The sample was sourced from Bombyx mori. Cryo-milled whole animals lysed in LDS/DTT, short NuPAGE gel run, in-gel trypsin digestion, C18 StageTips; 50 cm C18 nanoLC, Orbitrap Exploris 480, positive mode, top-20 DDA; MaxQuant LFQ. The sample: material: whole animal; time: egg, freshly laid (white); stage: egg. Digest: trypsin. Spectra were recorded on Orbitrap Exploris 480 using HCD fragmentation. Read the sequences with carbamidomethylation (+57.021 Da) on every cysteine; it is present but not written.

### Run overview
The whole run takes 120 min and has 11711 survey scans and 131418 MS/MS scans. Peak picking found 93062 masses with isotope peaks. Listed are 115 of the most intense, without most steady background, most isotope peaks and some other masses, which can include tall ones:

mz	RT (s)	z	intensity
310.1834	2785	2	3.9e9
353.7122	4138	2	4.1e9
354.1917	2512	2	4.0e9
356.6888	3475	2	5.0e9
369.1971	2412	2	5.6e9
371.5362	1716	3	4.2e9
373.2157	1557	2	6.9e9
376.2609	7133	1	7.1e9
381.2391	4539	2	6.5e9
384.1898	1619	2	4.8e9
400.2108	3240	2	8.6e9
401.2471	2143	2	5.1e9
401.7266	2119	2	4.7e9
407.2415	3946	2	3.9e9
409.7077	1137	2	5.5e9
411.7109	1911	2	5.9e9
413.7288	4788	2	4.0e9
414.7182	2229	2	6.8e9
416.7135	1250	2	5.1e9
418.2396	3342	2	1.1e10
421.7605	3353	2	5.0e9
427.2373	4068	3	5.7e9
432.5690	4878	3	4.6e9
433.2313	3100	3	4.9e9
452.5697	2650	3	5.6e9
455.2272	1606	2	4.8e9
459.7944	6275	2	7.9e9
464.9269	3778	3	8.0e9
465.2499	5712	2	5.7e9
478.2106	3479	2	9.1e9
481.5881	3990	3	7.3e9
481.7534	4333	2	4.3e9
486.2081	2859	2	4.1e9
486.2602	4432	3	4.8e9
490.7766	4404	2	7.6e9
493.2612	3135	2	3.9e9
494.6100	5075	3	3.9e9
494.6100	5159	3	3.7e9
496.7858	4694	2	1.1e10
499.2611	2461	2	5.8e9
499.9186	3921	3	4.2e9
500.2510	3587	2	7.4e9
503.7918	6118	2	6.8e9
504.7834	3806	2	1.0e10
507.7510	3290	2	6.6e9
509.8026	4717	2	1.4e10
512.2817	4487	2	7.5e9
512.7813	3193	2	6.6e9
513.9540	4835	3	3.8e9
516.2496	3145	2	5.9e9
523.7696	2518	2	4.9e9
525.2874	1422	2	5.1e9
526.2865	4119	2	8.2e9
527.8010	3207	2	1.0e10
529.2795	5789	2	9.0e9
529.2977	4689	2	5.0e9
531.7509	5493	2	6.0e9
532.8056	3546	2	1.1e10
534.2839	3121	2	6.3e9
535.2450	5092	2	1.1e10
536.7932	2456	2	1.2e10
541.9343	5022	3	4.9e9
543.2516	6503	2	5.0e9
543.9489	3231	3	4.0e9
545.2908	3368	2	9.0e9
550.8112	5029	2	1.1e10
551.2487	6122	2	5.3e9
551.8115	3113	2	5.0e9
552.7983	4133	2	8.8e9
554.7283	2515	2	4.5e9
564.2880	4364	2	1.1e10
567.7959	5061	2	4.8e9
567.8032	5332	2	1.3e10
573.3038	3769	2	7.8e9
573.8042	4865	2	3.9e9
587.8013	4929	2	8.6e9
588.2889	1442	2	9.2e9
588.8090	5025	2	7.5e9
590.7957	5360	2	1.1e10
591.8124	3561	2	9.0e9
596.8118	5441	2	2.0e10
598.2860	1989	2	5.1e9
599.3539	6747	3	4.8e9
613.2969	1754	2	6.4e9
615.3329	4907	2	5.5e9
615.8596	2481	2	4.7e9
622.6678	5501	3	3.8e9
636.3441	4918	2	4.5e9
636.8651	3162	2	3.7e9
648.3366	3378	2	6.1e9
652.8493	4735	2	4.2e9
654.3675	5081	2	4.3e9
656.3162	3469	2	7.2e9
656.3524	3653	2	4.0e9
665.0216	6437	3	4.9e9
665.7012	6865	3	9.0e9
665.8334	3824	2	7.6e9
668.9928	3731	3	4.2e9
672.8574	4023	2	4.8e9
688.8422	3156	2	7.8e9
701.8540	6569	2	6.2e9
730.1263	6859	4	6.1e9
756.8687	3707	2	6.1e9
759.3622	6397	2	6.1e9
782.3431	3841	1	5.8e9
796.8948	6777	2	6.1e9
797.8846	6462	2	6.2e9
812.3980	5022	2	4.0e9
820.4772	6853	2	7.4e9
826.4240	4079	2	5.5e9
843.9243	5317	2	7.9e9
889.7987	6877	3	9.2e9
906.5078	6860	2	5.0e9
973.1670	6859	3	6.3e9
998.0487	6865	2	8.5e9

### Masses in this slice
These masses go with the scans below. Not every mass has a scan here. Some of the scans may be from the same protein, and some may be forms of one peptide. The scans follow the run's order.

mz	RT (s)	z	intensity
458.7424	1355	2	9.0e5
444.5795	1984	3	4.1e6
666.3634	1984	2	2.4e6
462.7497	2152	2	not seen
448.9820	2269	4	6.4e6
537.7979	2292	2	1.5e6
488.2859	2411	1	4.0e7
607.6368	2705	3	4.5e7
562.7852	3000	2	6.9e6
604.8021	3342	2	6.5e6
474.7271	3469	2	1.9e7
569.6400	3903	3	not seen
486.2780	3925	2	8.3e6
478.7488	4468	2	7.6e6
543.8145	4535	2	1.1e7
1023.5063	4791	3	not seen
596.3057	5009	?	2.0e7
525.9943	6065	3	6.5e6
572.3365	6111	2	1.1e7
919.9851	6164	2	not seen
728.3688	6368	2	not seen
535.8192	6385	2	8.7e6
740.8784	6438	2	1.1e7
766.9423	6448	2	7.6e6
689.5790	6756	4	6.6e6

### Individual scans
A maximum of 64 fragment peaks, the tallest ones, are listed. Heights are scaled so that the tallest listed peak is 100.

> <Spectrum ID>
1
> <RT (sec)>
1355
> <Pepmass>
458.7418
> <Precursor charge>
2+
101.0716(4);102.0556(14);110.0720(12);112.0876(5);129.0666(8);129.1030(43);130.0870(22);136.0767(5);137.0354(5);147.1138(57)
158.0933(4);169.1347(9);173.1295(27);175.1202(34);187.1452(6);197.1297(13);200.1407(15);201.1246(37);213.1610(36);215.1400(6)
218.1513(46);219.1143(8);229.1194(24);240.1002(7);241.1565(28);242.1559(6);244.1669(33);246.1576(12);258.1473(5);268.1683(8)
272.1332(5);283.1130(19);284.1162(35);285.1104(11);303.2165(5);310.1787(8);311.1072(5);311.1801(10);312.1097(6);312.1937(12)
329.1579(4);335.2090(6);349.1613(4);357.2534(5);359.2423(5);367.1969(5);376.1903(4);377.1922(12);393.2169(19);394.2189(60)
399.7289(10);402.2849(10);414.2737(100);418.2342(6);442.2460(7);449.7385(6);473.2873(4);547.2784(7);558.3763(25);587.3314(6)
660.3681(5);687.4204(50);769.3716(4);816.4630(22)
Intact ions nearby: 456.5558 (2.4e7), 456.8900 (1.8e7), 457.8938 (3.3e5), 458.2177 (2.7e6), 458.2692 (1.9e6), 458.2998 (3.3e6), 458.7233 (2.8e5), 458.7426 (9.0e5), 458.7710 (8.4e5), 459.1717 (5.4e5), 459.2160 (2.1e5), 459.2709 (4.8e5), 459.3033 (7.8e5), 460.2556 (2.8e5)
Peak identities: y1+ (147.11), y4+ (418.23), y5+ (547.28), y6+ (660.37), y1-H2O+ (129.10), y1-NH3+ (130.09), y2-H2O+ (258.15), b2-NH3+ (240.10), a1+ (101.07), prec-H2O++ (449.74), immonium E (102.06)
Best match: QQIEAAEK
Certainty: probable, 90%

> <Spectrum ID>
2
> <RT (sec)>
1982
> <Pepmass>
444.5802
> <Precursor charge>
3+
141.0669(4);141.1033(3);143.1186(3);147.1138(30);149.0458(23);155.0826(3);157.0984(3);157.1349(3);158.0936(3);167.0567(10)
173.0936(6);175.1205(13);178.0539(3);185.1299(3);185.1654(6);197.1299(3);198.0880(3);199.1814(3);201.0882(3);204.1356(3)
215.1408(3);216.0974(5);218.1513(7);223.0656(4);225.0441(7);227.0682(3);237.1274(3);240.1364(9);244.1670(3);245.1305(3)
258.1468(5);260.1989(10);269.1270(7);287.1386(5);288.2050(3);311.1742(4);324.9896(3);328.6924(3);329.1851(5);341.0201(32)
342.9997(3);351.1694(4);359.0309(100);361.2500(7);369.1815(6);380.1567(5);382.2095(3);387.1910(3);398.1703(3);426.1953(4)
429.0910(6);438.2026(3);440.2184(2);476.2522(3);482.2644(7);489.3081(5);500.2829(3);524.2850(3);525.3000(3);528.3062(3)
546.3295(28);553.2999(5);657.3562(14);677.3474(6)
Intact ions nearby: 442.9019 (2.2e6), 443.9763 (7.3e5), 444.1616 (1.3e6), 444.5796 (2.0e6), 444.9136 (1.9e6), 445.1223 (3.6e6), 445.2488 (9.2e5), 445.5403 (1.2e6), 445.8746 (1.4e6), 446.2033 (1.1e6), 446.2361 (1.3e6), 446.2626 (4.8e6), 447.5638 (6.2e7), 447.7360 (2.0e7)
Peak identities: y1+ (147.11), y2+ (260.20), y3+ (361.25), y5+ (489.31), y6+ (546.33), b2+ (258.15), b3+ (387.19), y7-NH3+ (657.36), y7-H2O++ (328.69), y7-NH3++ (329.19), b2-H2O+ (240.14), b3-H2O+ (369.18), b4-H2O+ (482.26), b5-H2O+ (553.30), ASQ-H2O internal (269.13), ASQ internal (287.14)
Best match: EKELASQGGATLK
Certainty: secure, 99%

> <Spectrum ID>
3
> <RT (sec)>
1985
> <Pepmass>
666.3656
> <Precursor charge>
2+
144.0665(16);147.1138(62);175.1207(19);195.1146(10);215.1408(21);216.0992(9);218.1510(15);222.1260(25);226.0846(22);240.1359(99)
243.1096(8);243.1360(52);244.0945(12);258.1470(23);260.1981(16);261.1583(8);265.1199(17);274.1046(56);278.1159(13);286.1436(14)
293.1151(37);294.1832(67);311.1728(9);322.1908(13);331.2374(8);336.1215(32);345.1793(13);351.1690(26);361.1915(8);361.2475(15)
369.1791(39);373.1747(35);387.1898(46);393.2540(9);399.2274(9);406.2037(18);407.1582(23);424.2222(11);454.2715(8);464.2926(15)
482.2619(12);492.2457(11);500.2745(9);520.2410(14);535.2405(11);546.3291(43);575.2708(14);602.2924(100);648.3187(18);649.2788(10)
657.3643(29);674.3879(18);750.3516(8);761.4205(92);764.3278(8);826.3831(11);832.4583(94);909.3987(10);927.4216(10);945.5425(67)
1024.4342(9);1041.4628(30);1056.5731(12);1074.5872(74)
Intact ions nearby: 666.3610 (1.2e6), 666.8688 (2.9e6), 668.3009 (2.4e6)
Same neutral mass as scan 2, at another charge and at about the same time. Recurring here: that scan's b2+, b3+, y1+, y2+, y3+ and y6+.
Peak identities: y1+ (147.11), y2+ (260.20), y3+ (361.25), y6+ (546.33), y7+ (674.39), y8+ (761.42), y9+ (832.46), y10+ (945.54), y11+ (1074.59), b2+ (258.15), b3+ (387.19), b4+ (500.27), y11-H2O+ (1056.57), b2-H2O+ (240.14), b3-H2O+ (369.18), b4-H2O+ (482.26), prec-H2O++ (657.36), TL internal (215.14), SQ internal (216.10), QGG internal (243.11), EL internal (243.14)
Best match: EKELASQGGATLK
Certainty: secure, 99%

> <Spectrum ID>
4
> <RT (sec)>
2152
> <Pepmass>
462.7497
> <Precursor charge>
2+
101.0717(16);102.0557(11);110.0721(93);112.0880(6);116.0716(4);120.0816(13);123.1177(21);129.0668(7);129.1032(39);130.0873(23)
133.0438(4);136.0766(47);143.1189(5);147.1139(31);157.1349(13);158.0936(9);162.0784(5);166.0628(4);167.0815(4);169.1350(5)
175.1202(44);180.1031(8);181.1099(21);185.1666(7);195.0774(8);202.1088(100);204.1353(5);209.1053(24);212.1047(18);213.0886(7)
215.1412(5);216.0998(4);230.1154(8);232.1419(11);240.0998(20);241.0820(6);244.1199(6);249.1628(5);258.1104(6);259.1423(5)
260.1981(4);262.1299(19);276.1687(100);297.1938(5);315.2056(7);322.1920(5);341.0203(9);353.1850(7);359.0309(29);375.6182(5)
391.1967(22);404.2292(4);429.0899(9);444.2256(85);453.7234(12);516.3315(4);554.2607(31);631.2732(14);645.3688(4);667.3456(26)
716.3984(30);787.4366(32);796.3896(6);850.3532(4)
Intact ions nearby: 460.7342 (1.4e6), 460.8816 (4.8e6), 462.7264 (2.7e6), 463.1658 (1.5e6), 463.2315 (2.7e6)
Peak identities: y1+ (175.12), y6+ (716.40), y7+ (787.44), b2+ (209.11), y1-NH3+ (158.09), b3-H2O+ (262.13), a2+ (181.11), immonium E (102.06), immonium H (110.07), immonium R-NH3 (112.09)
Best match: HAAELLDR
Certainty: secure, 98%
Probable co-eluting peptide: QELYDTR/2 at m/z 462.73, with b2+ (258.11), y2+ (276.17), y3+ (391.20), y4+ (554.26), y5+ (667.35), y6+ (796.39)

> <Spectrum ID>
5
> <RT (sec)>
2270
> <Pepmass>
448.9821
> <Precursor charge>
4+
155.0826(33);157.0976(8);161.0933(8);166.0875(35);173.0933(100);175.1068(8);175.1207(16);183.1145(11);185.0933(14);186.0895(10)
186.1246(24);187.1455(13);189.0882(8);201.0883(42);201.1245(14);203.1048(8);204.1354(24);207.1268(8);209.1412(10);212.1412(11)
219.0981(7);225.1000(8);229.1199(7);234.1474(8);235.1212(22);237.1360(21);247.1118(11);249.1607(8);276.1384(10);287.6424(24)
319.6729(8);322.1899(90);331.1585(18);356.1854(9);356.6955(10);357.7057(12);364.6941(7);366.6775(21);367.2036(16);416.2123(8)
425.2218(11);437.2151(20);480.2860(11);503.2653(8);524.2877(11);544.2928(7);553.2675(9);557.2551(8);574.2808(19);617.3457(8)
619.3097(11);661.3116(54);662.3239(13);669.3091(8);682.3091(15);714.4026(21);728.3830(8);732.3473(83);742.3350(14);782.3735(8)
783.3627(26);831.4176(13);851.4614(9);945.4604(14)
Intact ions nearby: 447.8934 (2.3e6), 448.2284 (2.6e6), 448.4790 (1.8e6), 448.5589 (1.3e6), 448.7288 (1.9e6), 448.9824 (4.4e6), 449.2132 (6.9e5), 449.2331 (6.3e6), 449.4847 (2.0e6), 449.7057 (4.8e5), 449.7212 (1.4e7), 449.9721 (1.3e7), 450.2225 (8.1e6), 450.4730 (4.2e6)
Peak identities: none
Best match: no confident match

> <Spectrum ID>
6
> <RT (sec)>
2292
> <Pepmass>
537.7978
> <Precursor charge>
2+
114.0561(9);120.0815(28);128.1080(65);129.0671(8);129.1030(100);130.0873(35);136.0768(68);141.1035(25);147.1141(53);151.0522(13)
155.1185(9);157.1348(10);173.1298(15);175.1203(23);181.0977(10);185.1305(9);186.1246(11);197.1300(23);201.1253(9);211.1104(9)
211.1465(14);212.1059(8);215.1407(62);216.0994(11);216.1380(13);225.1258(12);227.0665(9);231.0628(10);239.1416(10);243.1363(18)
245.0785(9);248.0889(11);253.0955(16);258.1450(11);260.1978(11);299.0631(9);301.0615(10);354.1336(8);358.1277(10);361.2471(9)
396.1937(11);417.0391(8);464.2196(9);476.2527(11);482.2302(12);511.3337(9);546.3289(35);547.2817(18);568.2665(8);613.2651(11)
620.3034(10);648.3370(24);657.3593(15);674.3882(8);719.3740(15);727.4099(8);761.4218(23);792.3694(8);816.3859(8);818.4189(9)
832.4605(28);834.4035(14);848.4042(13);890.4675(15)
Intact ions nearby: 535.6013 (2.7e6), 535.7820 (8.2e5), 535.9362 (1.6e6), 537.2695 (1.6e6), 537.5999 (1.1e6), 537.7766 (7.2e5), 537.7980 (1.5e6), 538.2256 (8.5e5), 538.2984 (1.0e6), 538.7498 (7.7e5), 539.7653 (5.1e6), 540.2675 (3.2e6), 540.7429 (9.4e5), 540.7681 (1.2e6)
Relative to scan 3, this peptide measures about 257.14 Da lighter. Recurring here: scan 3's y1+, y2+, y3+, y6+, y7+, y8+ and y9+. Moved by the same mass: scan 3's b4+ to 243.14 (b2+ here).
Peak identities: y1+ (147.11), y2+ (260.20), y3+ (361.25), y6+ (546.33), y7+ (674.39), y8+ (761.42), y9+ (832.46), b2+ (243.14), y1-H2O+ (129.10), y1-NH3+ (130.09), y7-NH3+ (657.36), b2-H2O+ (225.13), a2+ (215.14)
Best match: ELASQGGATLK
Certainty: secure, 99%

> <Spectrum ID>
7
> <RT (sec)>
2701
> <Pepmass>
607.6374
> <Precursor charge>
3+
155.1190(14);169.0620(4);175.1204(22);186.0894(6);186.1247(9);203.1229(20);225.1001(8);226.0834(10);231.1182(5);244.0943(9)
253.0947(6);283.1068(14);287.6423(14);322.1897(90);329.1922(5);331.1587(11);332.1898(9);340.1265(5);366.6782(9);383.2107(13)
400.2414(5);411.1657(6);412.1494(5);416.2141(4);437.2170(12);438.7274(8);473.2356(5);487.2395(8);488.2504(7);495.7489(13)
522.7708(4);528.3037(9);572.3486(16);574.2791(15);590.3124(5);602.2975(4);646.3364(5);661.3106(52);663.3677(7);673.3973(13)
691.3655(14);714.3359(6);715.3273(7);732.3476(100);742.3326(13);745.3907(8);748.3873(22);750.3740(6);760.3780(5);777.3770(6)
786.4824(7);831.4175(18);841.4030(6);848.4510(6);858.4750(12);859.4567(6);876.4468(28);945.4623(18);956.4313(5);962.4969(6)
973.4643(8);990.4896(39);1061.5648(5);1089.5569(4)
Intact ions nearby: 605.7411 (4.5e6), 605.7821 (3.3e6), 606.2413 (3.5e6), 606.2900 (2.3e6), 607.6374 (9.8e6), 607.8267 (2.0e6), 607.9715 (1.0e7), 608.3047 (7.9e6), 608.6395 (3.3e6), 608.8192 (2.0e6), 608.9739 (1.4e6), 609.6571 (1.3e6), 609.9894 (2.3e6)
Peak identities: none
Best match: no confident match

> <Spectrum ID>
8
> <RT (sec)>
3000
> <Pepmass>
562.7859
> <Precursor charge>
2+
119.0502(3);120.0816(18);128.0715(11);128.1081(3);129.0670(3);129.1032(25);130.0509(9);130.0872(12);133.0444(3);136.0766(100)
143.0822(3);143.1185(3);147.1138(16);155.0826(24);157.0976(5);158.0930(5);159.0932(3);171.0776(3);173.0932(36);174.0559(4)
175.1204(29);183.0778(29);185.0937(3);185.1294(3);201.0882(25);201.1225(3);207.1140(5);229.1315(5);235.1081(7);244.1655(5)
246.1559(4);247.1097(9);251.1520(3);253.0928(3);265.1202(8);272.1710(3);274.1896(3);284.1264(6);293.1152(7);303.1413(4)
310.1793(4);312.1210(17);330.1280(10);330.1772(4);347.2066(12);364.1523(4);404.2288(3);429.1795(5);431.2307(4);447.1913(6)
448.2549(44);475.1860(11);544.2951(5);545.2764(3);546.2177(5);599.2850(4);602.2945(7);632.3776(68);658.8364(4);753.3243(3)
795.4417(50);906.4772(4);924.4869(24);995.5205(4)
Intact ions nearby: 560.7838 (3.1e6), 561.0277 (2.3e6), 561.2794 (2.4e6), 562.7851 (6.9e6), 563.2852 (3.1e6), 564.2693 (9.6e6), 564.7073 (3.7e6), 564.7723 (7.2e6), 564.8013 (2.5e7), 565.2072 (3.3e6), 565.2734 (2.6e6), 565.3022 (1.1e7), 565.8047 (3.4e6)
Peak identities: y1+ (175.12), y2+ (246.16), y3+ (347.21), y4+ (448.25), y6+ (632.38), y7+ (795.44), y8+ (924.49), y9+ (995.52), b2+ (201.09), b3+ (330.13), y1-NH3+ (158.09), y2-NH3+ (229.13), y3-NH3+ (330.18), y4-NH3+ (431.23), y5-H2O++ (272.17), y8-H2O+ (906.48), b2-H2O+ (183.08), b3-H2O+ (312.12), b4-H2O+ (475.19), b5-H2O+ (546.22), a2+ (173.09), AL internal (185.13), YA-CO internal (207.11), YA internal (235.11), EY-CO internal (265.12), EY internal (293.12), AEY internal (364.15), immonium Y (136.08)
Best match: EAEYALTTAR
Certainty: secure, 99%

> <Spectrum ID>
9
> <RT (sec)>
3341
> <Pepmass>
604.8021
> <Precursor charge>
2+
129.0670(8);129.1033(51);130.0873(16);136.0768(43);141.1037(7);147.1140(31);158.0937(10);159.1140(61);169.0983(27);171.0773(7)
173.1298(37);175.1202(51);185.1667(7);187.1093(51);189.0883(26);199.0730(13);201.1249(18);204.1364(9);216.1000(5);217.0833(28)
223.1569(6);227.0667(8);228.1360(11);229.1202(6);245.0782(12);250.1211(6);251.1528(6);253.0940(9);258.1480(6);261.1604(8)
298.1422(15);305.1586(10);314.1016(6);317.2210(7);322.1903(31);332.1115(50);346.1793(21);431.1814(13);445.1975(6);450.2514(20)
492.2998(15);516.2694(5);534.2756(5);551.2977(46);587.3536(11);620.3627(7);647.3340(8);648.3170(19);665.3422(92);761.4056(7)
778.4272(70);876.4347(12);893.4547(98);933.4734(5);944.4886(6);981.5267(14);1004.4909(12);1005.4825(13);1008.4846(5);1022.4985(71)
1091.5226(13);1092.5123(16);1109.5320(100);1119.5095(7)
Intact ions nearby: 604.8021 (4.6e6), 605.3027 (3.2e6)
Peak identities: y1+ (175.12), y2+ (322.19), y3+ (450.25), y4+ (551.30), y5+ (665.34), y6+ (778.43), y7+ (893.45), y8+ (1022.50), y9+ (1109.53), b2+ (187.11), b4+ (431.18), y1-NH3+ (158.09), y4-NH3+ (534.28), y5-H2O+ (647.33), y5-NH3+ (648.32), y6-NH3+ (761.41), y7-NH3+ (876.43), y8-H2O+ (1004.49), y9-H2O+ (1091.52), y9-NH3+ (1092.51), b2-H2O+ (169.10), b3-H2O+ (298.14), a2+ (159.11), SE-CO internal (189.09), SE-H2O internal (199.07), DL-CO internal (201.12), NT internal (216.10), SE internal (217.08), ED-H2O internal (227.07), LN internal (228.14), DL internal (229.12), ED internal (245.08), SED-H2O internal (314.10), SED internal (332.11), SEDL internal (445.20)
Best match: VSEDLNTQFR
Certainty: secure, 99%

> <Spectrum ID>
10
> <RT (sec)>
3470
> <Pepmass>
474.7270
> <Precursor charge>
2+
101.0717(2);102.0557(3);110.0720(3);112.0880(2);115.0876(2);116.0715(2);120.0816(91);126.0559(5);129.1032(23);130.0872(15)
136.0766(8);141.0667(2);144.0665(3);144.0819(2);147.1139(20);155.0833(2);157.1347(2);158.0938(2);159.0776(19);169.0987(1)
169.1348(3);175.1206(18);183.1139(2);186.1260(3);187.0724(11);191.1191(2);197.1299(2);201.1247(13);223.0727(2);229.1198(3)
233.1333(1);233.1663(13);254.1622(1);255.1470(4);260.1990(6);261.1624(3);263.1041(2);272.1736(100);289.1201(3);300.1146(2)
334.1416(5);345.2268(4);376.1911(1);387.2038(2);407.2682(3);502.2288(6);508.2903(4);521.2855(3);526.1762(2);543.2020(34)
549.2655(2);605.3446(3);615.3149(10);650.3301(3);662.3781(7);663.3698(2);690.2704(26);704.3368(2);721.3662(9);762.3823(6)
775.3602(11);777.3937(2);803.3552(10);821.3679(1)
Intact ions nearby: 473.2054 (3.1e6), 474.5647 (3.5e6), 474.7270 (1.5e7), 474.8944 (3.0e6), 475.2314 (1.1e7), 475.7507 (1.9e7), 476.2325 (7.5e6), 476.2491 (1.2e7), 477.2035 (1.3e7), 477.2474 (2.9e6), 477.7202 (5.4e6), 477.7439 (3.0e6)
Peak identities: y1+ (175.12), y2+ (272.17), y3+ (387.20), y4+ (502.23), y5+ (615.31), y6+ (762.38), b2+ (187.07), b3+ (334.14), y1-NH3+ (158.09), y2-H2O+ (254.16), y2-NH3+ (255.15), a2+ (159.08), LD-CO internal (201.12), LD internal (229.12), FL-CO internal (233.17), FL internal (261.16), FLD internal (376.19), immonium R-NH3 (112.09), immonium F (120.08)
Best match: DAFLDDPR
Certainty: secure, 99%

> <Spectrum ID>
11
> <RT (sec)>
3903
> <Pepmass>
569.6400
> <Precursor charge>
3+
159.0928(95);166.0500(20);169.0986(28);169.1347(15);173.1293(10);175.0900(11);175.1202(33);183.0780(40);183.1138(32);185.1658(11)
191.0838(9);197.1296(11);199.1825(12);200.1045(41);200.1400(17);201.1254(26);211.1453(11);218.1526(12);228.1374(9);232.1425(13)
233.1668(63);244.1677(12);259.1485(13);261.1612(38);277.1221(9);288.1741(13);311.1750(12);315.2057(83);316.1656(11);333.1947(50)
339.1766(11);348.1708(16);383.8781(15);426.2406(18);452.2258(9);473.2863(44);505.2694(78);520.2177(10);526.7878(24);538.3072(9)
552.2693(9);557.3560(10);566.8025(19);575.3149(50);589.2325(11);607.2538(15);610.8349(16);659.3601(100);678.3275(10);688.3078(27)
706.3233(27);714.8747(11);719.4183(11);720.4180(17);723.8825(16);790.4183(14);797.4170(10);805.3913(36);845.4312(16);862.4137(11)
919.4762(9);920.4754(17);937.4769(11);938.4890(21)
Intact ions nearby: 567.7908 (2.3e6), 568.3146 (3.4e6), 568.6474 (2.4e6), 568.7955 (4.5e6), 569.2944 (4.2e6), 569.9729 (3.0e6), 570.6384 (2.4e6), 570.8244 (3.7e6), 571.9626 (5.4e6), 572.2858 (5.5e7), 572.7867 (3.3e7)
Peak identities: y1+ (175.12), y2+ (232.14), y5+ (473.29), y10++ (526.79), y11++ (575.31), y12++ (610.83), y13++ (659.36), y14++ (723.88), y15++ (797.42), b2+ (261.16), y9-NH3+ (938.49), y11-NH3++ (566.80), y14-H2O++ (714.87), a2+ (233.17)
Best match: IFEPAPPNRPN[Deamidated]GAIGR
Certainty: probable, 90%
Could also be: IFEPAPPN[Deamidated]RPNGAIGR, outside chance, 5%
These differ only in where the modification sits.

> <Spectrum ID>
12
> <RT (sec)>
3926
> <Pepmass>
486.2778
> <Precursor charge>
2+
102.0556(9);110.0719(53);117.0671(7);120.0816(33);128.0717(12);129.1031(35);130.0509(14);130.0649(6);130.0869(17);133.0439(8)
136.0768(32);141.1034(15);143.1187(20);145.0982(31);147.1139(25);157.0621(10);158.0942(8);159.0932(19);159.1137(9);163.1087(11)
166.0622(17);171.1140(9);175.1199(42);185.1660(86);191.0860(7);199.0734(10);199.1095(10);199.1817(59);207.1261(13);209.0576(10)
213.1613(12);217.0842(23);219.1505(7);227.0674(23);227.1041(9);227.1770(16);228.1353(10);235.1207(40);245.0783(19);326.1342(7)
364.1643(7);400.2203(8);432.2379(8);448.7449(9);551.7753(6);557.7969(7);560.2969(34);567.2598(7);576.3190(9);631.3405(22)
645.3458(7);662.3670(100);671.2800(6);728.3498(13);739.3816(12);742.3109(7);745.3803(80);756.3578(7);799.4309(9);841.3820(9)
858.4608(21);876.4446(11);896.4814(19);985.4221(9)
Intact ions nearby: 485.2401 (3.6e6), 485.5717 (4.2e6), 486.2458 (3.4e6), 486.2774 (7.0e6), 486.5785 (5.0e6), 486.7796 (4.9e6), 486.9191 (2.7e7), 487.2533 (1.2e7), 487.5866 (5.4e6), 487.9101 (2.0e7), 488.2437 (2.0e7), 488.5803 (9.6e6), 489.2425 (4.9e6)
Peak identities: y1+ (175.12), y3+ (432.24), y5+ (560.30), y6+ (631.34), y7+ (745.38), y8+ (858.46), b2+ (227.18), y1-NH3+ (158.09), y7-NH3+ (728.35), a2+ (199.18), immonium W (159.09)
Best match: ILNAGAWAR
Certainty: secure, 99%

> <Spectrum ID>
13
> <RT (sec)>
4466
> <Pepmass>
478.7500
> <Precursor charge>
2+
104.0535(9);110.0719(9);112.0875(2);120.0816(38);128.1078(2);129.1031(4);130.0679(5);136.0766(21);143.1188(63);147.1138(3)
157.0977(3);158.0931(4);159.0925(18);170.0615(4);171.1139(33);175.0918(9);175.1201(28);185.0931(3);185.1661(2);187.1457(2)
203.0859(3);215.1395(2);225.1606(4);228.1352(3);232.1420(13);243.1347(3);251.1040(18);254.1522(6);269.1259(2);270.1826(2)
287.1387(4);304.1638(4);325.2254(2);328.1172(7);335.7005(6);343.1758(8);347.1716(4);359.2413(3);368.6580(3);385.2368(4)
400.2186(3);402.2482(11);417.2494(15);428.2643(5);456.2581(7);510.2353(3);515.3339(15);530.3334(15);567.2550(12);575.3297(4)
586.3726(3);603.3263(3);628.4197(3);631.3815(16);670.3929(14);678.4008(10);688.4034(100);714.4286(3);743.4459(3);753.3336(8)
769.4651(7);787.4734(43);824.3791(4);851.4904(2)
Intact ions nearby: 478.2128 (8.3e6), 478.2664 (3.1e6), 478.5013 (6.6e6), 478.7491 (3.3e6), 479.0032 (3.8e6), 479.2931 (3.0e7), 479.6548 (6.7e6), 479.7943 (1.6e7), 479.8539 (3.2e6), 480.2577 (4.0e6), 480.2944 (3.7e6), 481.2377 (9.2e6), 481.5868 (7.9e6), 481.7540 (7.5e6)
Peak identities: y1+ (175.12), y3+ (402.25), y4+ (515.33), y5+ (678.40), y1-NH3+ (158.09), a2+ (251.10), immonium R-NH3 (112.09), immonium Y (136.08)
Best match: DYYINIR
Certainty: uncertain, 60%
Probable co-eluting peptide: RGELFFYM[Oxidation]HQQVIAR/4 at m/z 478.50, with y3+ (359.24), b4+ (456.26), b5+ (603.33), y6+ (714.43), y7+ (851.49)

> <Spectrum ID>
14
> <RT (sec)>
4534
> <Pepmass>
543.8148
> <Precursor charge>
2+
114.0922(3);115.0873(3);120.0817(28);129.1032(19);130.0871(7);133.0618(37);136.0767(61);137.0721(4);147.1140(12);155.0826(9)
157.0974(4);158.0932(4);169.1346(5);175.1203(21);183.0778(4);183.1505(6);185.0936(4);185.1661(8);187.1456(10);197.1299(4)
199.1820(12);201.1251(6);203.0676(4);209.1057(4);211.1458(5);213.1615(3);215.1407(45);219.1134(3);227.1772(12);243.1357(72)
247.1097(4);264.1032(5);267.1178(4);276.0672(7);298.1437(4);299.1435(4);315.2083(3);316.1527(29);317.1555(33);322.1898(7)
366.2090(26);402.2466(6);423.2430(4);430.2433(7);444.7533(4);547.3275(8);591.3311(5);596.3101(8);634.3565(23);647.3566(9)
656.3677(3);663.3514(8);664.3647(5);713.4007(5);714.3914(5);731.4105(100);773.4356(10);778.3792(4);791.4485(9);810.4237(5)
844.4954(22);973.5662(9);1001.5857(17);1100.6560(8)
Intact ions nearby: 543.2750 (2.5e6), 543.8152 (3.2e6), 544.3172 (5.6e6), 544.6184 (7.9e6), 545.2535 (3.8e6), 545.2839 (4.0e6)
Peak identities: y1+ (175.12), y5+ (547.33), y6+ (634.36), y7+ (731.41), y7++ (366.21), y8+ (844.50), b2+ (243.14), y1-NH3+ (158.09), y7-H2O+ (713.40), a2+ (215.14)
Best match: LELPSSTLAR
Certainty: probable, 90%

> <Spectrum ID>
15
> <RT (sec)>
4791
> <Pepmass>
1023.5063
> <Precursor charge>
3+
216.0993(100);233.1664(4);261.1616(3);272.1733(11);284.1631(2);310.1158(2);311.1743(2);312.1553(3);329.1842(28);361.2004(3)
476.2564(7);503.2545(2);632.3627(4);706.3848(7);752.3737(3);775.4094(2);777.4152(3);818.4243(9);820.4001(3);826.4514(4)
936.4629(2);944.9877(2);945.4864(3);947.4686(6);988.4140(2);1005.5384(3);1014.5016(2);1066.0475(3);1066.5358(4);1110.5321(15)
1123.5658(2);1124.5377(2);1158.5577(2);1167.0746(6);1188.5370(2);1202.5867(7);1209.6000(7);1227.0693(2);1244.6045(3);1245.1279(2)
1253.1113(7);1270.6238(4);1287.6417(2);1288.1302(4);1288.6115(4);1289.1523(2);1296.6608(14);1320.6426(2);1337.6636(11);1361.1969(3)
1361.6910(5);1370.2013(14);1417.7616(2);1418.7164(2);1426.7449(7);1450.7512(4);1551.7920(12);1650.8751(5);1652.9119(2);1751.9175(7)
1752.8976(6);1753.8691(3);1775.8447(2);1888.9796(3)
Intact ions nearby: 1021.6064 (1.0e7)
Peak identities: none
Best match: unassigned

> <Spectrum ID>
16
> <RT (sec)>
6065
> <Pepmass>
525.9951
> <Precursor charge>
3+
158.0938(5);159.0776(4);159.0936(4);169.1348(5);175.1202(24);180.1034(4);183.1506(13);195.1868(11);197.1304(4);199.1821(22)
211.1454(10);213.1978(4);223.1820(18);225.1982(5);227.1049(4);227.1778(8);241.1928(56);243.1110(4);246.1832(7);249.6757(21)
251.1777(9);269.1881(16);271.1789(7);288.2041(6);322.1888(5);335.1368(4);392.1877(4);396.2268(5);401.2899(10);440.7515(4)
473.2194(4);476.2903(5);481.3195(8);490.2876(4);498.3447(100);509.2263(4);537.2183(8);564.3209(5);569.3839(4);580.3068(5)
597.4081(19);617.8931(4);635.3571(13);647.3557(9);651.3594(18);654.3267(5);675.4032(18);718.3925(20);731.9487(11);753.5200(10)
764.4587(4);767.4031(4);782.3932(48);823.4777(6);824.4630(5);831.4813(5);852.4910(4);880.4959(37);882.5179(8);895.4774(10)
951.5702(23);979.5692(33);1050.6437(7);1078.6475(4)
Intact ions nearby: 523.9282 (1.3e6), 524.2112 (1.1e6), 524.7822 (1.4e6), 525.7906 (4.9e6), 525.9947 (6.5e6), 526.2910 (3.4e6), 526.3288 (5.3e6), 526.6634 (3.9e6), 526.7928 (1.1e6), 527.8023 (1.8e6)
Peak identities: y1+ (175.12), y2+ (288.20), y3+ (401.29), y4+ (498.34), y4++ (249.68), y5+ (597.41), y11++ (617.89), y12++ (675.40), y13++ (731.95), b2+ (227.18), b7+ (823.48), b8+ (880.50), b8++ (440.75), b9+ (979.57), b9++ (490.29), b10+ (1078.65), y1-NH3+ (158.09), y2-NH3+ (271.18), y4-NH3+ (481.32), a2+ (199.18), a9+ (951.57), a10+ (1050.64), VP-CO internal (169.13), PI-CO internal (183.15), VP internal (197.13), PI internal (211.15), PE internal (227.10)
Best match: LLDRVPEGVVPILR
Certainty: secure, 99%

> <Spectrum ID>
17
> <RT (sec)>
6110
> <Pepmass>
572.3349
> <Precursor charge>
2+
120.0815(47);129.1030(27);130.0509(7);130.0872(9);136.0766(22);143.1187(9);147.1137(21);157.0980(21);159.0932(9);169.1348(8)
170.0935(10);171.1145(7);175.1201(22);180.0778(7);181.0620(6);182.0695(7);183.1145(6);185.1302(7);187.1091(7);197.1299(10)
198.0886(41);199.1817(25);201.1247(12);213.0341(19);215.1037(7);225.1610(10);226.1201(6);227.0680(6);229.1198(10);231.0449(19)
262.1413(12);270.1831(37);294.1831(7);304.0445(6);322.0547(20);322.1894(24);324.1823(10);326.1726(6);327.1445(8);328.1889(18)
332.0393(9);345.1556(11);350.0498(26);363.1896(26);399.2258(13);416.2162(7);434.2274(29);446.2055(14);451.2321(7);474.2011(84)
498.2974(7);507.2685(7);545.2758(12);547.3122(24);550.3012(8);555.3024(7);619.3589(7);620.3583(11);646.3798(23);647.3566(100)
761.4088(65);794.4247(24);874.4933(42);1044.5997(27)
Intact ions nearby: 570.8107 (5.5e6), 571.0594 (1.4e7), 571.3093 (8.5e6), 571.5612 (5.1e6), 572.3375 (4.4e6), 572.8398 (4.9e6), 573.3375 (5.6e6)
Peak identities: y1+ (147.11), y2+ (262.14), y3+ (363.19), y4+ (434.23), y5+ (547.31), y6+ (646.38), y7+ (761.41), y8+ (874.49), y10+ (1044.60), b2+ (157.10), b3+ (270.18), b5+ (498.30), y1-NH3+ (130.09), y4-H2O+ (416.22), a2+ (129.10), IDV internal (328.19), GLID internal (399.23)
Best match: VGLIDVLATDK
Certainty: probable, 90%

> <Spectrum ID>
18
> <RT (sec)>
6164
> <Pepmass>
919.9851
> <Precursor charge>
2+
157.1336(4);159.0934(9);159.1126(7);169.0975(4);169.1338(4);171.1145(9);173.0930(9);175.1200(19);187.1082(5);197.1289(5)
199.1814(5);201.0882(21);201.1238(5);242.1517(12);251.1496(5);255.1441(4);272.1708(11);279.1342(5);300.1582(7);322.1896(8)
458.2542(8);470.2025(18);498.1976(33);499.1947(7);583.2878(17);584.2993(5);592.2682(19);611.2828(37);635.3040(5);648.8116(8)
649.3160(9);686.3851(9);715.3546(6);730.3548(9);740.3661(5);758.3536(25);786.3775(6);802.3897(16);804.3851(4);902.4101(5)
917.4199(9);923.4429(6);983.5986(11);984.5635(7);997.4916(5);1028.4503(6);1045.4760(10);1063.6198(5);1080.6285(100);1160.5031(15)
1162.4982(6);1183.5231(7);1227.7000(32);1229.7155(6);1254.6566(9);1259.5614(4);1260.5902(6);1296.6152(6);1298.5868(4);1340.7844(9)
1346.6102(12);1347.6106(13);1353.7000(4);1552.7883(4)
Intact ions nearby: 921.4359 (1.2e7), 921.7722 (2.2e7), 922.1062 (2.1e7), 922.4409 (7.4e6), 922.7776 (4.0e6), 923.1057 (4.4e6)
Peak identities: y1+ (175.12), y9+ (997.49), y12+ (1254.66), y13+ (1353.70), y16+ (1552.79), immonium W (159.09)
Best match: VWAGAVGSLTDAAHDVLR via the M+1 peak
Certainty: uncertain, 45%
Could also be: MYYFGIAALDRFKSR via the M+1 peak, outside chance, 5%
Different peptides fit this precursor.

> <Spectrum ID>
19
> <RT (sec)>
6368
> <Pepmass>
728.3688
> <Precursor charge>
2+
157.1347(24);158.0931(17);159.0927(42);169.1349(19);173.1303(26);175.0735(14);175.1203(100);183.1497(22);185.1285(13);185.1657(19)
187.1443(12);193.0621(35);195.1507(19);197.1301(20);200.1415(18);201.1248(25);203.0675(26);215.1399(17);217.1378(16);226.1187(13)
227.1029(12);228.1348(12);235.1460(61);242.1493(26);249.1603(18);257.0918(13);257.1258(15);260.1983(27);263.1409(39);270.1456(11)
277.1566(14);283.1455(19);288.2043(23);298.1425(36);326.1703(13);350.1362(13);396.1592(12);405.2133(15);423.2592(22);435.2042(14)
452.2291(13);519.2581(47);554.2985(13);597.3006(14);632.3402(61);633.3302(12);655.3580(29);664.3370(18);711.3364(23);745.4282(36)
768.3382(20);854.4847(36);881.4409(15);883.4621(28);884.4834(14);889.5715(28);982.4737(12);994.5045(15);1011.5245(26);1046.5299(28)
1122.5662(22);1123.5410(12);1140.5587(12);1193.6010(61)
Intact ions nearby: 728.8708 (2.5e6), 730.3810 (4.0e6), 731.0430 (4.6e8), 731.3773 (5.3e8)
Peak identities: y2+ (260.20), y3+ (423.26), y4+ (554.30), y5+ (655.36), y7+ (883.46), y8+ (1011.52), b2+ (203.07), y8-NH3+ (994.50), y9-NH3+ (1122.57), b3-H2O+ (298.14), a2+ (175.07)
Best match: DSLQQDITMYIK via the M+1 peak
Certainty: probable, 90%
Could also be: DSLQ[Deamidated]QDITMYIK, outside chance, 5%
Either deamidation, or the instrument picked a heavier isotope.

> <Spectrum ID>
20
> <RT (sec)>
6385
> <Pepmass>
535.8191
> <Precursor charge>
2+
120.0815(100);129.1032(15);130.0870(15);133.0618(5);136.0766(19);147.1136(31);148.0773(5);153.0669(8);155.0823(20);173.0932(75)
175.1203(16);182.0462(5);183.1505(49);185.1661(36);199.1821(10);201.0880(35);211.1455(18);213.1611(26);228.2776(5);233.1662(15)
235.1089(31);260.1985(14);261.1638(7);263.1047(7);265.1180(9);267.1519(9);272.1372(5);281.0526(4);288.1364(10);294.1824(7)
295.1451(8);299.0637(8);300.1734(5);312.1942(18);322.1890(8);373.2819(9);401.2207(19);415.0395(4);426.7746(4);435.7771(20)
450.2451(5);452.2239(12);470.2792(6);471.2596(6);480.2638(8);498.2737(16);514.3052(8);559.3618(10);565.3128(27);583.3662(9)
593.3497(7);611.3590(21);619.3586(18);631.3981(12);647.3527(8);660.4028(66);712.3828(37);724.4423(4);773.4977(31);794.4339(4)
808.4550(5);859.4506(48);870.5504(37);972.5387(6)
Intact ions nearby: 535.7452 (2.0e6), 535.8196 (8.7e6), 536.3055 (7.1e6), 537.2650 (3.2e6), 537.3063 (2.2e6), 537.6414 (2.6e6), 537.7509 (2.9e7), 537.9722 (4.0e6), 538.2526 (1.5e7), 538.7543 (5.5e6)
Peak identities: y1+ (147.11), y2+ (260.20), y3+ (373.28), y4+ (559.36), y5+ (660.40), y6+ (773.50), y7+ (870.55), y7++ (435.78), b2+ (201.09), y1-H2O+ (129.10), y1-NH3+ (130.09), y7-H2O++ (426.77), a2+ (173.09), PLT-H2O internal (294.18), PLT internal (312.19), LTW internal (401.22), PLTW internal (498.27), LTWL internal (514.31), PLTWL internal (611.36), PLTWLI internal (724.44)
Best match: AEPLTWLIK
Certainty: secure, 99%

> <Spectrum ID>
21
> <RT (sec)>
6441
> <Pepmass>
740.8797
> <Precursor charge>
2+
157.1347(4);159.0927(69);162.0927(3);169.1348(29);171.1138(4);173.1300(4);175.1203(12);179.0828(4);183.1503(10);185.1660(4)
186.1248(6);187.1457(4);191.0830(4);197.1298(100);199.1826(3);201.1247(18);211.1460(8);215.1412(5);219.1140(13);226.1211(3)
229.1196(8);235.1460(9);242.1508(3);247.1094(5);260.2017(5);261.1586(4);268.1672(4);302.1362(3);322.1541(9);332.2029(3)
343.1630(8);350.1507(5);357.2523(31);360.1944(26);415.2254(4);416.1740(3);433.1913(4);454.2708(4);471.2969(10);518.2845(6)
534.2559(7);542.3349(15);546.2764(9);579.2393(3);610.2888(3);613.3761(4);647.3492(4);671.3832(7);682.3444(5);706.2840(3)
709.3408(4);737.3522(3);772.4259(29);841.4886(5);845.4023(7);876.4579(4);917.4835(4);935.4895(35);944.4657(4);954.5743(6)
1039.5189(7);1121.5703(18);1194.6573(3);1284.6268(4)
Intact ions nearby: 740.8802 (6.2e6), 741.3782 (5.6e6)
Peak identities: none
Best match: no reliable match

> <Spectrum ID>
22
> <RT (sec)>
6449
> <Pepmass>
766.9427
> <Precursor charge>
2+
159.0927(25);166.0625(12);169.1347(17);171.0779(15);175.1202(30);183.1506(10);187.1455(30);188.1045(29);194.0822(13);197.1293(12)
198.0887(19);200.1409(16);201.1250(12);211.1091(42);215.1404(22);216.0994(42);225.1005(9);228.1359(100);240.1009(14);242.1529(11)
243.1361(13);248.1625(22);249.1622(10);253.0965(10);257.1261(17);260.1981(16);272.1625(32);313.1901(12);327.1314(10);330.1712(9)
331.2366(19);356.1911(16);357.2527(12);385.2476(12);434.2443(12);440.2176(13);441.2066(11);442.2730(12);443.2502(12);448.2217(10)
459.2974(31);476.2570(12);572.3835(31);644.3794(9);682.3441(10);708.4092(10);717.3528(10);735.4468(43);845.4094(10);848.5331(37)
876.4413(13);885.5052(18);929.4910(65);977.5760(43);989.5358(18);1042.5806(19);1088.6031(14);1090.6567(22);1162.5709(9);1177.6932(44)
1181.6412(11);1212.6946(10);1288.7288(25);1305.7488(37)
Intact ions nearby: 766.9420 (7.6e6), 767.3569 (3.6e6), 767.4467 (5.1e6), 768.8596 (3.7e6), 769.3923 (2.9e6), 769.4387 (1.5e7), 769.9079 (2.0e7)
Peak identities: y2+ (260.20), y3+ (331.24), y4+ (459.30), y5+ (572.38), y6+ (735.45), y7+ (848.53), y8+ (977.58), y9+ (1090.66), y10+ (1177.69), y11+ (1305.75), b2+ (228.14), b3+ (356.19), y4-NH3+ (442.27), y11-NH3+ (1288.73), y11-H2O++ (644.38), y12-H2O++ (708.41), b2-NH3+ (211.11), a2+ (200.14), QS-CO internal (188.10), QS-H2O internal (198.09), SL internal (201.13), LE-CO internal (215.14), QS internal (216.10), IQ internal (242.15), LE internal (243.14), QQ internal (257.13), IQA internal (313.19), SLE internal (330.17), SLEL internal (443.25), YIQA internal (476.26)
Best match: VQQSLELYIQALK
Certainty: secure, 99%

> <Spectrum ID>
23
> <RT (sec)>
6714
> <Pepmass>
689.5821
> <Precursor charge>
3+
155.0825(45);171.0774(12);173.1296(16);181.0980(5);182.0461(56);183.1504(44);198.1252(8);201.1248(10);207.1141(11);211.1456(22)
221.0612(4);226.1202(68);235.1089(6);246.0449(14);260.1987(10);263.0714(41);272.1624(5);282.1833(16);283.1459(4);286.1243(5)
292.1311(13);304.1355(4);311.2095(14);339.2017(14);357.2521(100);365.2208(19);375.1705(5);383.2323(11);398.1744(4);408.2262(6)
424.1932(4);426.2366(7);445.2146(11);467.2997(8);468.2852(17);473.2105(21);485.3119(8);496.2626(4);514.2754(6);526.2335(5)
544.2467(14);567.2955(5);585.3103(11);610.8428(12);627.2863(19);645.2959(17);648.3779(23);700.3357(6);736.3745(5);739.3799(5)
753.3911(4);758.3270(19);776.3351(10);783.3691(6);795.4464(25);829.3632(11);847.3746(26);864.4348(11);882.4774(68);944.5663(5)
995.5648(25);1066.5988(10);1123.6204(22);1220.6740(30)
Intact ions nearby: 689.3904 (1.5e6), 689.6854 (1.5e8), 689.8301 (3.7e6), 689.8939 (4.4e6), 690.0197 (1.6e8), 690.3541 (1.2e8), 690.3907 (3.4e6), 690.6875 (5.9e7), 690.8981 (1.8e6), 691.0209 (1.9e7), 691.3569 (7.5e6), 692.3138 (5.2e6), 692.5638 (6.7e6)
Peak identities: none
Best match: unassigned
A peptide near this m/z would explain some peaks: DM[Oxidation]PIATMAPGALSFYQPLK/3 at m/z 689.69, with y2+ (260.20), b2+ (263.07), y3+ (357.25), y4+ (485.31), b5+ (544.25), b6+ (645.30), b7+ (776.34), b8+ (847.37), y7+ (882.48), y9+ (1066.60), y10+ (1123.62), y11+ (1220.67)

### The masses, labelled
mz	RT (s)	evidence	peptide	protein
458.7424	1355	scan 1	QQIEAAEK	Small VCP/p97-interacting protein (A0A8R2AML0)
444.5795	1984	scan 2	EKELASQGGATLK	Small VCP/p97-interacting protein (A0A8R2AML0)
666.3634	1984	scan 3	EKELASQGGATLK	Small VCP/p97-interacting protein (A0A8R2AML0)
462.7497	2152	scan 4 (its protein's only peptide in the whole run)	HAAELLDR	Protein VAC14 homolog (A0A8R2DLS1) (rests on one peptide)
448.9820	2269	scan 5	unknown	-
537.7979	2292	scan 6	ELASQGGATLK	Small VCP/p97-interacting protein (A0A8R2AML0)
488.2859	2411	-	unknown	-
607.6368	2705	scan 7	unknown	-
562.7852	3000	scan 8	EAEYALTTAR	Enoyl-CoA delta isomerase 1, mitochondrial (A0A8R2M0Q1)
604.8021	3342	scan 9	VSEDLNTQFR	Cullin-5 (A0A8R2ARF5)
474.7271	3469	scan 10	DAFLDDPR	Cullin-5 (A0A8R2ARF5)
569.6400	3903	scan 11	IFEPAPPNRPN[Deamidated]GAIGR (site uncertain)	RNA helicase (A0A8R2AIF8)
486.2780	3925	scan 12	ILNAGAWAR	Cullin-5 (A0A8R2ARF5)
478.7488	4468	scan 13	DYYINIR (uncertain)	RNA helicase (A0A8R2AIF8), if the peptide is right
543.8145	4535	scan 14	LELPSSTLAR	Cullin-5 (A0A8R2ARF5)
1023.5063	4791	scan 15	unknown	-
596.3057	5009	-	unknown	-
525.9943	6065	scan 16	LLDRVPEGVVPILR	Cullin-5 (A0A8R2ARF5)
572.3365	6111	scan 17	VGLIDVLATDK	Enoyl-CoA delta isomerase 1, mitochondrial (A0A8R2M0Q1)
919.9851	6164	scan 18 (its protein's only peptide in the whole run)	VWAGAVGSLTDAAHDVLR via the M+1 peak (only a guess)	Protein VAC14 homolog (A0A8R2DLS1), if the peptide is right (rests on one peptide)
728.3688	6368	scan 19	DSLQQDITMYIK via the M+1 peak	Cullin-5 (A0A8R2ARF5)
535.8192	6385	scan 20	AEPLTWLIK	Enoyl-CoA delta isomerase 1, mitochondrial (A0A8R2M0Q1)
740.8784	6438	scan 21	unknown	-
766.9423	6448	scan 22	VQQSLELYIQALK	Enoyl-CoA delta isomerase 1, mitochondrial (A0A8R2M0Q1)
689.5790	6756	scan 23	unknown	-

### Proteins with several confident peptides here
- Scans 1, 2, 3 and 6: 3 peptides of Small VCP/p97-interacting protein (101744609, A0A8R2AML0). These scans cover residues 26-33 and 63-75 of its 79 residues.
- Scans 8, 17, 20 and 22: 4 peptides of Enoyl-CoA delta isomerase 1, mitochondrial (A0A8R2M0Q1). These scans cover residues 180-189, 199-209, 240-248 and 266-278 of its 283 residues.
- Scans 9, 10, 12, 14, 16 and 19: 6 peptides of Cullin-5 (101741088, A0A8R2ARF5). These scans cover residues 58-69, 303-316, 361-368, 389-398, 507-516 and 529-537 of its 779 residues.